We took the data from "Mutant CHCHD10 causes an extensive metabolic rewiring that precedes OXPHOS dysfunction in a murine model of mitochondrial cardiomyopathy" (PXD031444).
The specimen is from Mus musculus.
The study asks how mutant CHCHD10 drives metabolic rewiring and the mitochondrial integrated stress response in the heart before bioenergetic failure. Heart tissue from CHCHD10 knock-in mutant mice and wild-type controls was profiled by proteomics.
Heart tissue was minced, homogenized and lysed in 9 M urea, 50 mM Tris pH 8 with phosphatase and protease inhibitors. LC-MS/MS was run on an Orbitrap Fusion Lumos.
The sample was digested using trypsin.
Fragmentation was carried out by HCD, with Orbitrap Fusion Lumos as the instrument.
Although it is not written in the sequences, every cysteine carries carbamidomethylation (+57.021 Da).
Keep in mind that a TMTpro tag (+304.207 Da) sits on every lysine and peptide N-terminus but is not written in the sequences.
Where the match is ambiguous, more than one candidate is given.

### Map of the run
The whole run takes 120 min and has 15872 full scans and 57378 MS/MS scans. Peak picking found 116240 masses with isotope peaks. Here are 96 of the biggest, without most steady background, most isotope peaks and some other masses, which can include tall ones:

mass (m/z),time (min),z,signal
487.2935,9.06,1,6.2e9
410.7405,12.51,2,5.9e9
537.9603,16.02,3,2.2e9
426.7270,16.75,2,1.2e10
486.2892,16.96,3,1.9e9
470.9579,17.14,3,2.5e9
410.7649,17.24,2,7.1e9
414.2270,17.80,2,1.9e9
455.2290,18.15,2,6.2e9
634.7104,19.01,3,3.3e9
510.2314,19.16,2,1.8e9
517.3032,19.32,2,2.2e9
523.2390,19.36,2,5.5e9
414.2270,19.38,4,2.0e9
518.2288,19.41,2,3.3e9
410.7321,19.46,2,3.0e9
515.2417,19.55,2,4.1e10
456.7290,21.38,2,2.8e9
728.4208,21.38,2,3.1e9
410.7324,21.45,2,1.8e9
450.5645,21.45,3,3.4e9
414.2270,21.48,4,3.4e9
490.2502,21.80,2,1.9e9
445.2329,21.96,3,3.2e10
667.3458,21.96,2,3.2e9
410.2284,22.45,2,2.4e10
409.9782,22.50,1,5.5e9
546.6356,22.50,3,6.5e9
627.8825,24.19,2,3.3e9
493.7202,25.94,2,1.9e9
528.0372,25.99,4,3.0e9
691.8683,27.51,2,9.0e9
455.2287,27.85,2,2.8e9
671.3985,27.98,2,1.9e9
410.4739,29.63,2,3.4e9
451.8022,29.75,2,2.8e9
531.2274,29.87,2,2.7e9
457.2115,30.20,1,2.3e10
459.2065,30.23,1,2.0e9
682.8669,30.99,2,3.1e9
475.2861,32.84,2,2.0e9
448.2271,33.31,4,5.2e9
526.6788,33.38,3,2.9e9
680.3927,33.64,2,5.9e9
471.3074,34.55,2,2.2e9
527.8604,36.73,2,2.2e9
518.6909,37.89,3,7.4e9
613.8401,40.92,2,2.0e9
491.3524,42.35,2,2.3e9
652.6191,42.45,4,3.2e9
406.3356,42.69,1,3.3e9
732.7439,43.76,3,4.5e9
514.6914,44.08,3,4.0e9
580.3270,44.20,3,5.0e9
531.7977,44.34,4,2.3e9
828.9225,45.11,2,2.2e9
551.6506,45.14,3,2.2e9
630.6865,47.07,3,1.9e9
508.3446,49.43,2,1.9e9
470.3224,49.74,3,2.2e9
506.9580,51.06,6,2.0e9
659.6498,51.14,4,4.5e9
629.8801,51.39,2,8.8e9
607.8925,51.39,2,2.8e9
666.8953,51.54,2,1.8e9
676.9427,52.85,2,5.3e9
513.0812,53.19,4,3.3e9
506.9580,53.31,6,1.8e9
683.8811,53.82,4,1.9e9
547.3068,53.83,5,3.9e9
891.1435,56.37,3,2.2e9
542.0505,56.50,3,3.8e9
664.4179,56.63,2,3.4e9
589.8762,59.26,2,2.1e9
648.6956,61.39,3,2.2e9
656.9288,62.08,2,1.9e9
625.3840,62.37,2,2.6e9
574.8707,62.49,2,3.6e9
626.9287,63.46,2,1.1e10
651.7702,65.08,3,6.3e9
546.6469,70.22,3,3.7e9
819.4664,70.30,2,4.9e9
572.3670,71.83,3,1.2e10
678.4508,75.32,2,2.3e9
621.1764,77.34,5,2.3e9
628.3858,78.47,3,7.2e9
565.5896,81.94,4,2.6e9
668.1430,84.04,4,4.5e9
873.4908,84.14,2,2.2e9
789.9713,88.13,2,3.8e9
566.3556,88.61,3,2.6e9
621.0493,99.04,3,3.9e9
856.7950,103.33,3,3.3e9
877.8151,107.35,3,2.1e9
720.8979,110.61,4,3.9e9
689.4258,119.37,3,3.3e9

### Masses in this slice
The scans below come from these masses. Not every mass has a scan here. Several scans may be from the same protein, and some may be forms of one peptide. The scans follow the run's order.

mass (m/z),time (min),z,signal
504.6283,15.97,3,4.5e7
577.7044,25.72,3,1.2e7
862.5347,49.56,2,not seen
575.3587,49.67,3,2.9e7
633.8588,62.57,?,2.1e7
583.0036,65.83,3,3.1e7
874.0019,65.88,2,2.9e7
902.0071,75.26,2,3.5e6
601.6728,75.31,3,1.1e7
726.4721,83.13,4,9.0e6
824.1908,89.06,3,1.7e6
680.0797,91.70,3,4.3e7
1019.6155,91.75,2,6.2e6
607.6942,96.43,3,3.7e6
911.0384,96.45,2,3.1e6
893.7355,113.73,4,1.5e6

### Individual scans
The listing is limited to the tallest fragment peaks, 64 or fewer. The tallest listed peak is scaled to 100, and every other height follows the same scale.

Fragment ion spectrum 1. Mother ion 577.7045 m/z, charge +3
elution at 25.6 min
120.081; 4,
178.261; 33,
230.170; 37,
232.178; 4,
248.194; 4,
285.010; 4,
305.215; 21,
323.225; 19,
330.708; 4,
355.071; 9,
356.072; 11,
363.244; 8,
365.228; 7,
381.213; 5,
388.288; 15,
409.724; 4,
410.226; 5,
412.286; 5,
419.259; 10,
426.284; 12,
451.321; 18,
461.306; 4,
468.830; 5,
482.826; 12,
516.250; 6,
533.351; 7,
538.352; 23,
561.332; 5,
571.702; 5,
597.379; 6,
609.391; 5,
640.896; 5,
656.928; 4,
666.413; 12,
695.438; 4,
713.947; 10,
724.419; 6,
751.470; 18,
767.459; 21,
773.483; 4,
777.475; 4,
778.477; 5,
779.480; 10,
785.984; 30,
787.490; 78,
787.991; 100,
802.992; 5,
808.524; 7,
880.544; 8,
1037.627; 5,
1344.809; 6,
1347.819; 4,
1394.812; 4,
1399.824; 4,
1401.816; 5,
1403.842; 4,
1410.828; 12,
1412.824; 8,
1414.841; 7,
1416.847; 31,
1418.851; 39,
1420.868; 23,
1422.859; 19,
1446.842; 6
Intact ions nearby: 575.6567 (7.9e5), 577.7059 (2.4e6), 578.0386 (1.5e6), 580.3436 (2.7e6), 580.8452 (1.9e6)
Fragment ions:
451.32 → y(1) +K
538.35 → y(2) +S
666.41 → y(3) +Q
767.46 → y(4) +T
880.54 → y(5) +L
656.93 → y(6)^2 +K
419.26 → b(1) +N
426.28 → b(2)^2 +K
482.83 → b(3)^2 +L
533.35 → b(4)^2 +T
597.38 → b(5)^2 +Q
640.90 → b(6)^2 +S
571.70 → p-H2O^3
305.22 → intact tag
Peptide: NKLTQSK (confidence 0.99)
From: Complement C3 (C3, P01027)

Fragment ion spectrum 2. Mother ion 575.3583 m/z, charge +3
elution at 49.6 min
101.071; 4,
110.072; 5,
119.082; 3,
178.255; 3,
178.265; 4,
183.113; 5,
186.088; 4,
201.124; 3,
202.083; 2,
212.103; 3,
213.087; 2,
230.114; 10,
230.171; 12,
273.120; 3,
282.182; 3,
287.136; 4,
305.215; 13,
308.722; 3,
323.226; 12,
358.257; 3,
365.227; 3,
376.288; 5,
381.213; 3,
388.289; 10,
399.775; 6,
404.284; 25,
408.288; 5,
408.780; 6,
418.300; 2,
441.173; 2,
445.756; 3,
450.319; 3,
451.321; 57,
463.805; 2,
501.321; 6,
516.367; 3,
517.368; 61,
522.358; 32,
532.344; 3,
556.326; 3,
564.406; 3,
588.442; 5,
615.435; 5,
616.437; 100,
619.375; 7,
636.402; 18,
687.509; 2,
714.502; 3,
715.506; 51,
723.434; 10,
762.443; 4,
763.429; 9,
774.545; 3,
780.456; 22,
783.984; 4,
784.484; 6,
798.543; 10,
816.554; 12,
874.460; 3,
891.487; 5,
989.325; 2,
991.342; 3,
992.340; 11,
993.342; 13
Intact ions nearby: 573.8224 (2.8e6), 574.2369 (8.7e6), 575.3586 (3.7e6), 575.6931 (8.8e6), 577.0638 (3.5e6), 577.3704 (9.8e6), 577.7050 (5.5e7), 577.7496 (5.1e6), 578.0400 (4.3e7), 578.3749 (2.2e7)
Fragment ions:
451.32 → y(1) +K
522.36 → y(2) +A
636.40 → y(3) +N
723.43 → y(4) +S
780.46 → y(5) +G
404.28 → b(1) +V
517.37 → b(2) +L
616.44 → b(3) +V
715.51 → b(4) +V
816.55 → b(5) +T
619.38 → y(3)-NH3
762.44 → y(5)-H2O
763.43 → y(5)-NH3
891.49 → y(6)-NH3
445.76 → y(6)-H2O^2
798.54 → b(5)-H2O
376.29 → a(1)
588.44 → a(3)
687.51 → a(4)
183.11 → internal VT-H2O
186.09 → internal QG
201.12 → internal VT
202.08 → internal SN
212.10 → internal TQ-H2O
230.11 → internal TQ
273.12 → internal QGS
287.14 → internal TQG
101.07 → immonium Q
305.22 → intact tag
Peptide: VLVVTQGSNAK (confidence 0.99)
From: Complement C3 (C3, P01027)

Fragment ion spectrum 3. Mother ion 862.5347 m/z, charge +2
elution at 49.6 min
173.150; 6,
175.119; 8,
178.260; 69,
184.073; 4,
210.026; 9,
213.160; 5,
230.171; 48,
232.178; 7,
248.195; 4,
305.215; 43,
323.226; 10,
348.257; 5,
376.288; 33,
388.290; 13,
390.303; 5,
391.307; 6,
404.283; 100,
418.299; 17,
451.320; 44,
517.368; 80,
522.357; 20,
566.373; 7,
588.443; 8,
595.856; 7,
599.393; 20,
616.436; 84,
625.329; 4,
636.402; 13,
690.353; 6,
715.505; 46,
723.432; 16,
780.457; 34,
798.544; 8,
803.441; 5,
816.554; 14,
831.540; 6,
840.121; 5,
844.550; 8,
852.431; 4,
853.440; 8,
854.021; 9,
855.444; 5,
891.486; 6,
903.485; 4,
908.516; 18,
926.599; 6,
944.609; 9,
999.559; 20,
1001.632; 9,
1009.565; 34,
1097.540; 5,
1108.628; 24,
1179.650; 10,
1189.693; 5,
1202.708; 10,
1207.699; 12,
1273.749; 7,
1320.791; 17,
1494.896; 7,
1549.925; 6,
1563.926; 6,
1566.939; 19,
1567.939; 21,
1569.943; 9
The same neutral mass as scan 2, at another charge and at about the same time. The peaks in common include that scan's b(3), b(4), b(5), y(1), y(2), y(3), y(4) and y(5).
Fragment ions:
451.32 → y(1) +K
522.36 → y(2) +A
636.40 → y(3) +N
723.43 → y(4) +S
780.46 → y(5) +G
908.52 → y(6) +Q
1009.57 → y(7) +T
1108.63 → y(8) +V
1207.70 → y(9) +V
1320.79 → y(10) +L
404.28 → b(1) +V
517.37 → b(2) +L
616.44 → b(3) +V
715.51 → b(4) +V
816.55 → b(5) +T
944.61 → b(6) +Q
1001.63 → b(7) +G
1202.71 → b(9) +SN
1273.75 → b(10) +A
891.49 → y(6)-NH3
1189.69 → y(9)-H2O
798.54 → b(5)-H2O
926.60 → b(6)-H2O
376.29 → a(1)
588.44 → a(3)
854.02 → p-NH3^2
213.16 → internal LV
305.22 → intact tag
Peptide: VLVVTQGSNAK (confidence 0.99)
From: Complement C3 (C3, P01027)

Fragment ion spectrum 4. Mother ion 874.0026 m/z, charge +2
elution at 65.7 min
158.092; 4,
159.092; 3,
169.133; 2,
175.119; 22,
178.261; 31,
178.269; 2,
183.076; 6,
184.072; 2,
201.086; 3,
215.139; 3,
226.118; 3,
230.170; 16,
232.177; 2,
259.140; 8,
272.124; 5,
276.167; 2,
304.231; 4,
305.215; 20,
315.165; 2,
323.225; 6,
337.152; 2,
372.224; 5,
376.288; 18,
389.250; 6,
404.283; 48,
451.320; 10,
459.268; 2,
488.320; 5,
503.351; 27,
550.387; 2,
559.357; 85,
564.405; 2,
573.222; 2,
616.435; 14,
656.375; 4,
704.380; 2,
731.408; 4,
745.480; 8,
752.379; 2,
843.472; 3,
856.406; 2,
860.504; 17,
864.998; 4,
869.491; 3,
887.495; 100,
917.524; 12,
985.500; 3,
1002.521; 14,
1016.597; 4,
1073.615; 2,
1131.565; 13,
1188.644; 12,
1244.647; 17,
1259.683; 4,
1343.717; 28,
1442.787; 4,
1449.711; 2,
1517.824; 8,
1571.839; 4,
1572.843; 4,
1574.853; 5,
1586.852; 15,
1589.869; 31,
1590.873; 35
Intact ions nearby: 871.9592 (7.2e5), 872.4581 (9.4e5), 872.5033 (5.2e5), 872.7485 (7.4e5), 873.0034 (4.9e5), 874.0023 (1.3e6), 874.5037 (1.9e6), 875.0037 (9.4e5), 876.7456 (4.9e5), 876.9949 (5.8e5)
Fragment ions:
175.12 → y(1) +R
276.17 → y(2) +T
389.25 → y(3) +L
488.32 → y(4) +V
559.36 → y(5) +A
731.41 → y(7) +GD
887.50 → y(9) +GV
1002.52 → y(10) +D
1131.57 → y(11) +E
1244.65 → y(12) +I
1343.72 → y(13) +V
404.28 → b(1) +V
503.35 → b(2) +V
616.44 → b(3) +I
745.48 → b(4) +E
860.50 → b(5) +D
917.52 → b(6) +G
1016.60 → b(7) +V
1073.62 → b(8) +G
1188.64 → b(9) +D
1259.68 → b(10) +A
158.09 → y(1)-NH3
259.14 → y(2)-NH3
372.22 → y(3)-NH3
656.38 → y(6)-H2O
869.49 → y(9)-H2O
985.50 → y(10)-NH3
376.29 → a(1)
865.00 → p-H2O^2
215.14 → internal LT
272.12 → internal DGV
305.22 → intact tag
Peptide: VVIEDGVGDAVLTR (confidence 0.99)
From: Complement C3 (C3, P01027)

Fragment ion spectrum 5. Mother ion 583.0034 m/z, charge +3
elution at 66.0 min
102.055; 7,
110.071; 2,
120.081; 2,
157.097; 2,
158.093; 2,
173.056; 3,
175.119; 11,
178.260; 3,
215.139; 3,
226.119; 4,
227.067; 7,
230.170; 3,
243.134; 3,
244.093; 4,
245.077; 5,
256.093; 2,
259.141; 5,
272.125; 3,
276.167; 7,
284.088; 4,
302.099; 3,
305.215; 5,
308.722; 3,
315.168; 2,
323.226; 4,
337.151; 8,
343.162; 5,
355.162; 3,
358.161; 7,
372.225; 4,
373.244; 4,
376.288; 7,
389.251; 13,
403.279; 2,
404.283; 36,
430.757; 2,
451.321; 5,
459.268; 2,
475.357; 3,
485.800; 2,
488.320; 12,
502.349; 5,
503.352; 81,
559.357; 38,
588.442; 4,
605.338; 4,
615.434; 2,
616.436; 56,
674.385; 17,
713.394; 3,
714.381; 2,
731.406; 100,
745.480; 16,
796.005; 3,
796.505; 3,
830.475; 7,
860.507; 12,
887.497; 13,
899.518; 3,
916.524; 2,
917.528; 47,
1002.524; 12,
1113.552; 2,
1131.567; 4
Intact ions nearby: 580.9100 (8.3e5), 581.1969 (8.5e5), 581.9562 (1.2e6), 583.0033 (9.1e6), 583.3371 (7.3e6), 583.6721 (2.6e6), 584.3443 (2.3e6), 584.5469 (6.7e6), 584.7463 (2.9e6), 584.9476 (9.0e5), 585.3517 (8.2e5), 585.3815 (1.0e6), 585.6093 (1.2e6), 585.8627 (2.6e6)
The same neutral mass as scan 4, at another charge and at about the same time. Shared peaks include scan 4's y(2), y(3), y(4), y(5), y(7), y(9), y(10) and y(11).
Fragment ions:
175.12 → y(1) +R
276.17 → y(2) +T
389.25 → y(3) +L
488.32 → y(4) +V
559.36 → y(5) +A
674.39 → y(6) +D
731.41 → y(7) +G
830.48 → y(8) +V
887.50 → y(9) +G
1002.52 → y(10) +D
1131.57 → y(11) +E
404.28 → b(1) +V
503.35 → b(2) +V
616.44 → b(3) +I
745.48 → b(4) +E
860.51 → b(5) +D
917.53 → b(6) +G
158.09 → y(1)-NH3
259.14 → y(2)-NH3
372.23 → y(3)-NH3
713.39 → y(7)-H2O
714.38 → y(7)-NH3
1113.55 → y(11)-H2O
899.52 → b(6)-H2O
376.29 → a(1)
475.36 → a(2)
588.44 → a(3)
157.10 → internal GV
173.06 → internal DG
215.14 → internal LT
227.07 → internal ED-H2O
243.13 → internal IE
244.09 → internal GDA
245.08 → internal ED
272.13 → internal DGV
284.09 → internal EDG-H2O
302.10 → internal EDG
343.16 → internal VGDA
358.16 → internal IED
102.06 → immonium E
305.22 → intact tag
Peptide: VVIEDGVGDAVLTR (confidence 0.99)
From: Complement C3 (C3, P01027)

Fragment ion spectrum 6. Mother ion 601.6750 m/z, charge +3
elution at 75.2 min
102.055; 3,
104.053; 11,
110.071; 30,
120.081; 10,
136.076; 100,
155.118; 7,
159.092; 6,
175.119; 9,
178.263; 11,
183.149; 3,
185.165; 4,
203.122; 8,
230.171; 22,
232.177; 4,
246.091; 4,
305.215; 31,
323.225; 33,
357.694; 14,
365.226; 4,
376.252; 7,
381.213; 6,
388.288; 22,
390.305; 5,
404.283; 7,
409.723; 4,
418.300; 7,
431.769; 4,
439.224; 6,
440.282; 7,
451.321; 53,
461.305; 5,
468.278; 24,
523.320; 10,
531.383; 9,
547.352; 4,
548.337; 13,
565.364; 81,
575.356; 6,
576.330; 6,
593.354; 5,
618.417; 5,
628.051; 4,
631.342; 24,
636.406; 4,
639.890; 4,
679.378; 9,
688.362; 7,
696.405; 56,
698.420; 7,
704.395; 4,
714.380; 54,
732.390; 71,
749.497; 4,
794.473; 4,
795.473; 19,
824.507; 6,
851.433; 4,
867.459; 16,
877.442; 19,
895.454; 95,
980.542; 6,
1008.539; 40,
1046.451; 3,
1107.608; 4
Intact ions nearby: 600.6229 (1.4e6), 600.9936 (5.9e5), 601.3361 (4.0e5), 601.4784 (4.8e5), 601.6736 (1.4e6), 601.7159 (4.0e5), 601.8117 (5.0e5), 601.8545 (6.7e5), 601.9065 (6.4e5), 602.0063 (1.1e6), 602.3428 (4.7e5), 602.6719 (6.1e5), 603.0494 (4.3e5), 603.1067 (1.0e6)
Fragment ions:
451.32 → y(1) +K
565.36 → y(2) +N
696.41 → y(3) +M
795.47 → y(4) +V
468.28 → b(1) +Y
631.34 → b(2) +Y
732.39 → b(3) +T
895.45 → b(4) +Y
1008.54 → b(5) +L
1107.61 → b(6) +V
547.35 → y(2)-H2O
548.34 → y(2)-NH3
679.38 → y(3)-NH3
714.38 → b(3)-H2O
877.44 → b(4)-H2O
440.28 → a(1)
704.40 → a(3)
867.46 → a(4)
980.54 → a(5)
246.09 → internal MN
104.05 → immonium M
136.08 → immonium Y
305.22 → intact tag
Peptide: YYTYLVMNK (confidence 0.99)
From: Complement C3 (C3, P01027)

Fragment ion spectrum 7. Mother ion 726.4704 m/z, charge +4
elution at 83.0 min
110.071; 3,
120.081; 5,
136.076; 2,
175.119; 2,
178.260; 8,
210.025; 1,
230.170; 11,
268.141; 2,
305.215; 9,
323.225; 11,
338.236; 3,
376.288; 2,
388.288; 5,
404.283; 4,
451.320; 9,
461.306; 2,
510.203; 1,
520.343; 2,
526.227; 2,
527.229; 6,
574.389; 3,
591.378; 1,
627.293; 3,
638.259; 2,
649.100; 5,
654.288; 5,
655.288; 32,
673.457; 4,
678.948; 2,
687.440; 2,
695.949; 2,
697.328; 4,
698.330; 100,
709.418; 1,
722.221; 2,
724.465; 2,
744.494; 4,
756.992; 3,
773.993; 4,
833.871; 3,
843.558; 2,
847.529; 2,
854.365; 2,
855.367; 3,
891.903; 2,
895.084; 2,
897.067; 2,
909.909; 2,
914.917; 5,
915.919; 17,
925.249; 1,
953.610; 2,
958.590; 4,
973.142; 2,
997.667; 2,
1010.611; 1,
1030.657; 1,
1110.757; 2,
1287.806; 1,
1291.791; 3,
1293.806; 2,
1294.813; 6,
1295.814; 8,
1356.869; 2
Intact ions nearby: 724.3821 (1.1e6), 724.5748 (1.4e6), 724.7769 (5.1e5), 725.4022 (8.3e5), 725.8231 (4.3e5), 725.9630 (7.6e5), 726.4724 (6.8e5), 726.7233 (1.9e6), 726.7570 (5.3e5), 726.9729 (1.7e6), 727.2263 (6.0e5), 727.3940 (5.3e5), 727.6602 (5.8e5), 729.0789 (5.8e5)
Fragment ions:
451.32 → y(1) +K
997.67 → y(3) +NK
1110.76 → y(4) +L
678.95 → y(6)^2 +FV
756.99 → y(8)^2 +GV
973.14 → y(9)^2 +K
649.10 → y(9)^3
1030.66 → y(10)^2 +D
687.44 → y(10)^3
833.87 → y(15)^3
404.28 → b(1) +V
461.31 → b(2) +G
574.39 → b(3) +L
673.46 → b(4) +V
744.49 → b(5) +A
843.56 → b(6) +V
958.59 → b(7) +D
695.95 → b(8)^2 +K
724.47 → b(9)^2 +G
773.99 → b(10)^2 +V
847.53 → b(11)^2 +F
897.07 → b(12)^2 +V
953.61 → b(13)^2 +L
376.29 → a(1)
722.22 → p-NH3^4
120.08 → immonium F
305.22 → intact tag
Peptide: VGLVAVDKGVFVLNKK (confidence 0.99)
From: Complement C3 (C3, P01027)

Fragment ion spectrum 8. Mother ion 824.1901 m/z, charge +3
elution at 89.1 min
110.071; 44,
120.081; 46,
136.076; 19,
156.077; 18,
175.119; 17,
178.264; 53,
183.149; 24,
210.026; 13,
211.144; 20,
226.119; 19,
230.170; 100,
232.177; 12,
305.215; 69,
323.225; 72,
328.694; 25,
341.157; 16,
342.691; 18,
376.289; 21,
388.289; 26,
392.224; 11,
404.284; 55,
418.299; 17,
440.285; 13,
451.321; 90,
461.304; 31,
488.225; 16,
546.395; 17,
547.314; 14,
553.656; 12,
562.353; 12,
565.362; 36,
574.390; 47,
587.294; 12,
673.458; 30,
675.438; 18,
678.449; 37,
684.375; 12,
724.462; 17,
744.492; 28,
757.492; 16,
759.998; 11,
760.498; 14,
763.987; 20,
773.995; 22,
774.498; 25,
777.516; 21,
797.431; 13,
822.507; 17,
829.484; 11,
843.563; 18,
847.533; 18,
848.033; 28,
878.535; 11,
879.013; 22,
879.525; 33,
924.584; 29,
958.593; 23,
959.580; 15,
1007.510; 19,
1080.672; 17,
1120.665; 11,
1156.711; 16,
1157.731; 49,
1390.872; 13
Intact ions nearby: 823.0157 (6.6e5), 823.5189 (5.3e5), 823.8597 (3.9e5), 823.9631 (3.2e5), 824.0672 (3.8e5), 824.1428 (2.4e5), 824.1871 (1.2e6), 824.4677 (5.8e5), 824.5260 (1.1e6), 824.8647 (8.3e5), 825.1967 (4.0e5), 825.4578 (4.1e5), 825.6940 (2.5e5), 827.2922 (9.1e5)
Compared with scan 7, the neutral mass is about 432.30 Da lighter. Shared peaks include that scan's b(4), b(5), b(6), b(7), b(9)^2, b(10)^2, b(11)^2 and y(1). Shifted by that mass: that scan's y(3) to 565.36 (y(2) here), y(4) to 678.45 (y(3) here).
Fragment ions:
451.32 → y(1) +K
565.36 → y(2) +N
678.45 → y(3) +L
777.52 → y(4) +V
924.58 → y(5) +F
1080.67 → y(7) +GV
404.28 → b(1) +V
461.30 → b(2) +G
574.39 → b(3) +L
673.46 → b(4) +V
744.49 → b(5) +A
843.56 → b(6) +V
958.59 → b(7) +D
724.46 → b(9)^2 +KG
774.00 → b(10)^2 +V
847.53 → b(11)^2 +F
376.29 → a(1)
546.40 → a(3)
120.08 → immonium F
305.22 → intact tag
774.50 → b(10)^2+i
848.03 → b(11)^2+i
Peptide: VGLVAVDKGVFVLNK (confidence 0.99)
From: Complement C3 (C3, P01027)

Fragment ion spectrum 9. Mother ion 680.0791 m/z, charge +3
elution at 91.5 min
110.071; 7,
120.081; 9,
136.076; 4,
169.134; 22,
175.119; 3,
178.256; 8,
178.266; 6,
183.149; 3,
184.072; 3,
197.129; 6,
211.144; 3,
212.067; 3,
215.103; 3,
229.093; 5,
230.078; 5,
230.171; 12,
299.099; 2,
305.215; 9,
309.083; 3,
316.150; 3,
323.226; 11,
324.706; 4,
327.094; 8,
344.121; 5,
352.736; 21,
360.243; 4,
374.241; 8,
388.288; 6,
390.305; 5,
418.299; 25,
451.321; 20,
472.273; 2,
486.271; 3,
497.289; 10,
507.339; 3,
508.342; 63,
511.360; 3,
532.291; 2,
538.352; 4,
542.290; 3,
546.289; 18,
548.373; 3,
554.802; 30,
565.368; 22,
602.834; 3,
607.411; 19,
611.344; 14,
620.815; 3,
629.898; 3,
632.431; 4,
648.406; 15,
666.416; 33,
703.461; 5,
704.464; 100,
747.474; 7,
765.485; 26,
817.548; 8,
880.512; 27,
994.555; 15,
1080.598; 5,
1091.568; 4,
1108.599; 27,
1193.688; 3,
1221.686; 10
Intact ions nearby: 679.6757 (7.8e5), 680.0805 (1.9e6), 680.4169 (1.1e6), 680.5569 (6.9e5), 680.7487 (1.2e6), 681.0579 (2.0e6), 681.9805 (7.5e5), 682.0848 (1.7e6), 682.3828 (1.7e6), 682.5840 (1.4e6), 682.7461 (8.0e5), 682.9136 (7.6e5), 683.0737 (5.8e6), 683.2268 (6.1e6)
Fragment ions:
451.32 → y(1) +K
508.34 → y(2) +G
607.41 → y(3) +V
704.46 → y(4) +P
352.74 → y(4)^2
817.55 → y(5) +L
418.30 → b(1) +I
565.37 → b(2) +F
666.42 → b(3) +T
765.49 → b(4) +V
880.51 → b(5) +D
994.56 → b(6) +N
1108.60 → b(7) +N
1221.69 → b(8) +L
648.41 → b(3)-H2O
747.47 → b(4)-H2O
1091.57 → b(7)-NH3
390.31 → a(1)
1080.60 → a(7)
1193.69 → a(8)
169.13 → internal PV-CO
183.15 → internal LP-CO
197.13 → internal PV
211.14 → internal LP
215.10 → internal VD
229.09 → internal NN
230.08 → internal DN
316.15 → internal TVD
344.12 → internal DNN
120.08 → immonium F
305.22 → intact tag
Peptide: IFTVDNNLLPVGK (confidence 0.99)
From: Complement C3 (C3, P01027)

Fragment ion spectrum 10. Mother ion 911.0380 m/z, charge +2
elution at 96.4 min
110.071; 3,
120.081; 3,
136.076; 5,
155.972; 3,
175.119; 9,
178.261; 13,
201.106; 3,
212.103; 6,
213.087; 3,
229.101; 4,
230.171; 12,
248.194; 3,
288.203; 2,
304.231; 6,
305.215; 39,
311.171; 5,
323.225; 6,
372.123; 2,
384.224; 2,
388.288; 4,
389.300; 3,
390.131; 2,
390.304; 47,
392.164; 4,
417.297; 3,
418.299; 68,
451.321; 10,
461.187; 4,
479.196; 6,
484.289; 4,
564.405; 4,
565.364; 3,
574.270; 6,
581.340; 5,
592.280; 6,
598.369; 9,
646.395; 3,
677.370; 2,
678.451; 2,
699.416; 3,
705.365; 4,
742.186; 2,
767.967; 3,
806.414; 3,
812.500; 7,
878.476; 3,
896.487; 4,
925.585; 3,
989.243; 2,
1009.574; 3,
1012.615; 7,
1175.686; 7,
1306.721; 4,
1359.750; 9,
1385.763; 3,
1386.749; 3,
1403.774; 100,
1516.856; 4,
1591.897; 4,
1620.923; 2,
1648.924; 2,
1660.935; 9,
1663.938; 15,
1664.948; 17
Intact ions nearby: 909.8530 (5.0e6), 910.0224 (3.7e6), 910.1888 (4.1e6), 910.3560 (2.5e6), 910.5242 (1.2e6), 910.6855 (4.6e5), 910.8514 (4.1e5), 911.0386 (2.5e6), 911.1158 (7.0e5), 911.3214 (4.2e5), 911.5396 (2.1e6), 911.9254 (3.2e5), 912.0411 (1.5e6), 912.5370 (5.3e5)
Fragment ions:
175.12 → y(1) +R
288.20 → y(2) +L
598.37 → y(5) +PNV
699.42 → y(6) +T
812.50 → y(7) +I
925.59 → y(8) +I
1012.62 → y(9) +S
1175.69 → y(10) +Y
1306.72 → y(11) +M
1403.77 → y(12) +P
418.30 → b(1) +I
646.40 → b(3) +PM
896.49 → b(5) +YS
1009.57 → b(6) +I
484.29 → y(4)-NH3
581.34 → y(5)-NH3
1385.76 → y(12)-H2O
1386.75 → y(12)-NH3
878.48 → b(5)-H2O
1516.86 → b(11)-NH3
390.30 → a(1)
201.11 → internal PM-CO
212.10 → internal PN
229.10 → internal PM
311.17 → internal PNV
392.16 → internal PMY
479.20 → internal PMYS
592.28 → internal PMYSI
705.37 → internal PMYSII
136.08 → immonium Y
305.22 → intact tag
Peptide: IPMYSIITPNVLR (confidence 0.99)
From: Complement C3 (C3, P01027)

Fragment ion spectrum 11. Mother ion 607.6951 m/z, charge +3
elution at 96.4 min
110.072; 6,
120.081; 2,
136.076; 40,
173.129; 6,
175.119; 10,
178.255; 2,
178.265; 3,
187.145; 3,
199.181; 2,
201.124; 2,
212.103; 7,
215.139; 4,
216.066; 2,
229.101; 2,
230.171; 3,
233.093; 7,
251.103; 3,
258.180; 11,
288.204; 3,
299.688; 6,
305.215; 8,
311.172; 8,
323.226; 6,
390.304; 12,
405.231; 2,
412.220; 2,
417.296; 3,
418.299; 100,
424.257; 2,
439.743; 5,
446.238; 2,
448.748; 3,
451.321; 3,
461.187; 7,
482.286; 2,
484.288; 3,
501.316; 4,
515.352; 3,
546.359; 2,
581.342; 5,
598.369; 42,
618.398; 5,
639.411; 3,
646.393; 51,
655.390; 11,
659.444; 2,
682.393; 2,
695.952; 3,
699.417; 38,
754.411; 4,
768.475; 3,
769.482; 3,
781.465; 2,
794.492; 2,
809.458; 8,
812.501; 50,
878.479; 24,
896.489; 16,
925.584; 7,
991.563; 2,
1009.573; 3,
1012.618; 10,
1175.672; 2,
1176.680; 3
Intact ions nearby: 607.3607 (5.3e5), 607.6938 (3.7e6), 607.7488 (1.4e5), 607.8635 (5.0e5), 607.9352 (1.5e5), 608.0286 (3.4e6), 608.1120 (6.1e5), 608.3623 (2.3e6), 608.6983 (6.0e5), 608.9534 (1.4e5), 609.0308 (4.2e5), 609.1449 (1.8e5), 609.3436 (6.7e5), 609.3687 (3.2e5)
The same neutral mass as scan 10, in a different charge state and at about the same time. Recurring here: that scan's y(1), y(2), y(5), y(6), y(7), y(8), y(9) and y(10).
Fragment ions:
175.12 → y(1) +R
288.20 → y(2) +L
501.32 → y(4) +NV
598.37 → y(5) +P
299.69 → y(5)^2
699.42 → y(6) +T
812.50 → y(7) +I
925.58 → y(8) +I
1012.62 → y(9) +S
1175.67 → y(10) +Y
418.30 → b(1) +I
515.35 → b(2) +P
646.39 → b(3) +M
809.46 → b(4) +Y
896.49 → b(5) +S
1009.57 → b(6) +I
484.29 → y(4)-NH3
581.34 → y(5)-NH3
682.39 → y(6)-NH3
794.49 → y(7)-H2O
878.48 → b(5)-H2O
991.56 → b(6)-H2O
390.30 → a(1)
618.40 → a(3)
781.47 → a(4)
173.13 → internal SI-CO
187.15 → internal IT-CO
201.12 → internal SI
212.10 → internal PN
215.14 → internal IT
229.10 → internal PM
233.09 → internal YS-H2O
251.10 → internal YS
311.17 → internal PNV
412.22 → internal TPNV
424.26 → internal PNVL
136.08 → immonium Y
305.22 → intact tag
1176.68 → y(10)+i
Peptide: IPMYSIITPNVLR (confidence 0.99)
From: Complement C3 (C3, P01027)

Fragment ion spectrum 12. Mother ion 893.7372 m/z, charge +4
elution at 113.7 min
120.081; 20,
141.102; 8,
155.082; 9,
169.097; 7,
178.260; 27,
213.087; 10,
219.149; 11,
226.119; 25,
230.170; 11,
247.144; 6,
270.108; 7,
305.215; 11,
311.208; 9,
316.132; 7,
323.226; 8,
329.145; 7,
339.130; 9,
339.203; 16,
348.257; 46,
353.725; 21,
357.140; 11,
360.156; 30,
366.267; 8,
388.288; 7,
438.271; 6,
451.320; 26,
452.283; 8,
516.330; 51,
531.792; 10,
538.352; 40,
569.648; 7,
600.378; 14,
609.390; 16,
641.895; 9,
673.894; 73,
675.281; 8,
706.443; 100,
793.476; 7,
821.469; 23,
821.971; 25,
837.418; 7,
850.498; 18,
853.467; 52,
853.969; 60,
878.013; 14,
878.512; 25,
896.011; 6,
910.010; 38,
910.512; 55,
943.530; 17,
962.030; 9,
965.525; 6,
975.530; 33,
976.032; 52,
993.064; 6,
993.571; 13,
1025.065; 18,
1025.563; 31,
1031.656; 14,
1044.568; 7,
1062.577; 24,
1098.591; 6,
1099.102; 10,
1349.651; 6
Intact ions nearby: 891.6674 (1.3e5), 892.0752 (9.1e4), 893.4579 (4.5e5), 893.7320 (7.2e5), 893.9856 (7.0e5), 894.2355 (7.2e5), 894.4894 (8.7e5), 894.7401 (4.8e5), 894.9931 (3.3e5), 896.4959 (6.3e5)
Fragment ions:
451.32 → y(1) +K
538.35 → y(2) +S
609.39 → y(3) +A
706.44 → y(4) +P
353.73 → y(4)^2
793.48 → y(5) +S
850.50 → y(6) +G
965.53 → y(7) +D
1062.58 → y(8) +P
531.79 → y(8)^2
452.28 → b(1) +F
1031.66 → b(3) +FK
516.33 → b(3)^2
600.38 → b(5)^2 +PA
673.89 → b(6)^2 +M[Oxidation]
853.47 → b(9)^2 +PFD
910.01 → b(10)^2 +L
975.53 → b(11)^2 +M
1025.07 → b(12)^2 +V
1098.59 → b(13)^2 +F
1044.57 → y(8)-H2O
141.10 → internal PA-CO
169.10 → internal PA
213.09 → internal PD
219.15 → internal VF-CO
247.14 → internal VF
270.11 → internal PDG
316.13 → internal PAM[Oxidation]
357.14 → internal PDGS
360.16 → internal PFD
675.28 → internal PAM[Oxidation]PFD
120.08 → immonium F
305.22 → intact tag
853.97 → b(9)^2+i
910.51 → b(10)^2+i
976.03 → b(11)^2+i
1025.56 → b(12)^2+i
1099.10 → b(13)^2+i
Peptide: FFKPAM[Oxidation]PFDLMVFVTNPDGSPASK (confidence 0.99)
From: Complement C3 (C3, P01027)

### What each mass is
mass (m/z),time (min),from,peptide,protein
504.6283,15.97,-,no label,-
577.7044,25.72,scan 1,NKLTQSK,C3
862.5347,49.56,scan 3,VLVVTQGSNAK,C3
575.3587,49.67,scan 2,VLVVTQGSNAK,C3
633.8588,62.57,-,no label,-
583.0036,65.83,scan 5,VVIEDGVGDAVLTR,C3
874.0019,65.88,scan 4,VVIEDGVGDAVLTR,C3
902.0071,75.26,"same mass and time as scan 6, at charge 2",YYTYLVMNK,C3
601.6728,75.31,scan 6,YYTYLVMNK,C3
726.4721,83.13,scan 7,VGLVAVDKGVFVLNKK,C3
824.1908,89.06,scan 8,VGLVAVDKGVFVLNK,C3
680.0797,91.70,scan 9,IFTVDNNLLPVGK,C3
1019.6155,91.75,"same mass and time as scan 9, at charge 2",IFTVDNNLLPVGK,C3
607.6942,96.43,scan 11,IPMYSIITPNVLR,C3
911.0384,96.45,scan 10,IPMYSIITPNVLR,C3
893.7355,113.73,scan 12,FFKPAM[Oxidation]PFDLMVFVTNPDGSPASK,C3

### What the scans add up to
- Scans 1, 2, 3, 4, 5, 6, 7, 8, 9, 10, 11 and 12: 9 peptides of Complement C3 (C3, P01027). These scans cover residues 25-37, 150-162, 292-305, 364-398, 489-497 and 592-614 of its 1663 residues.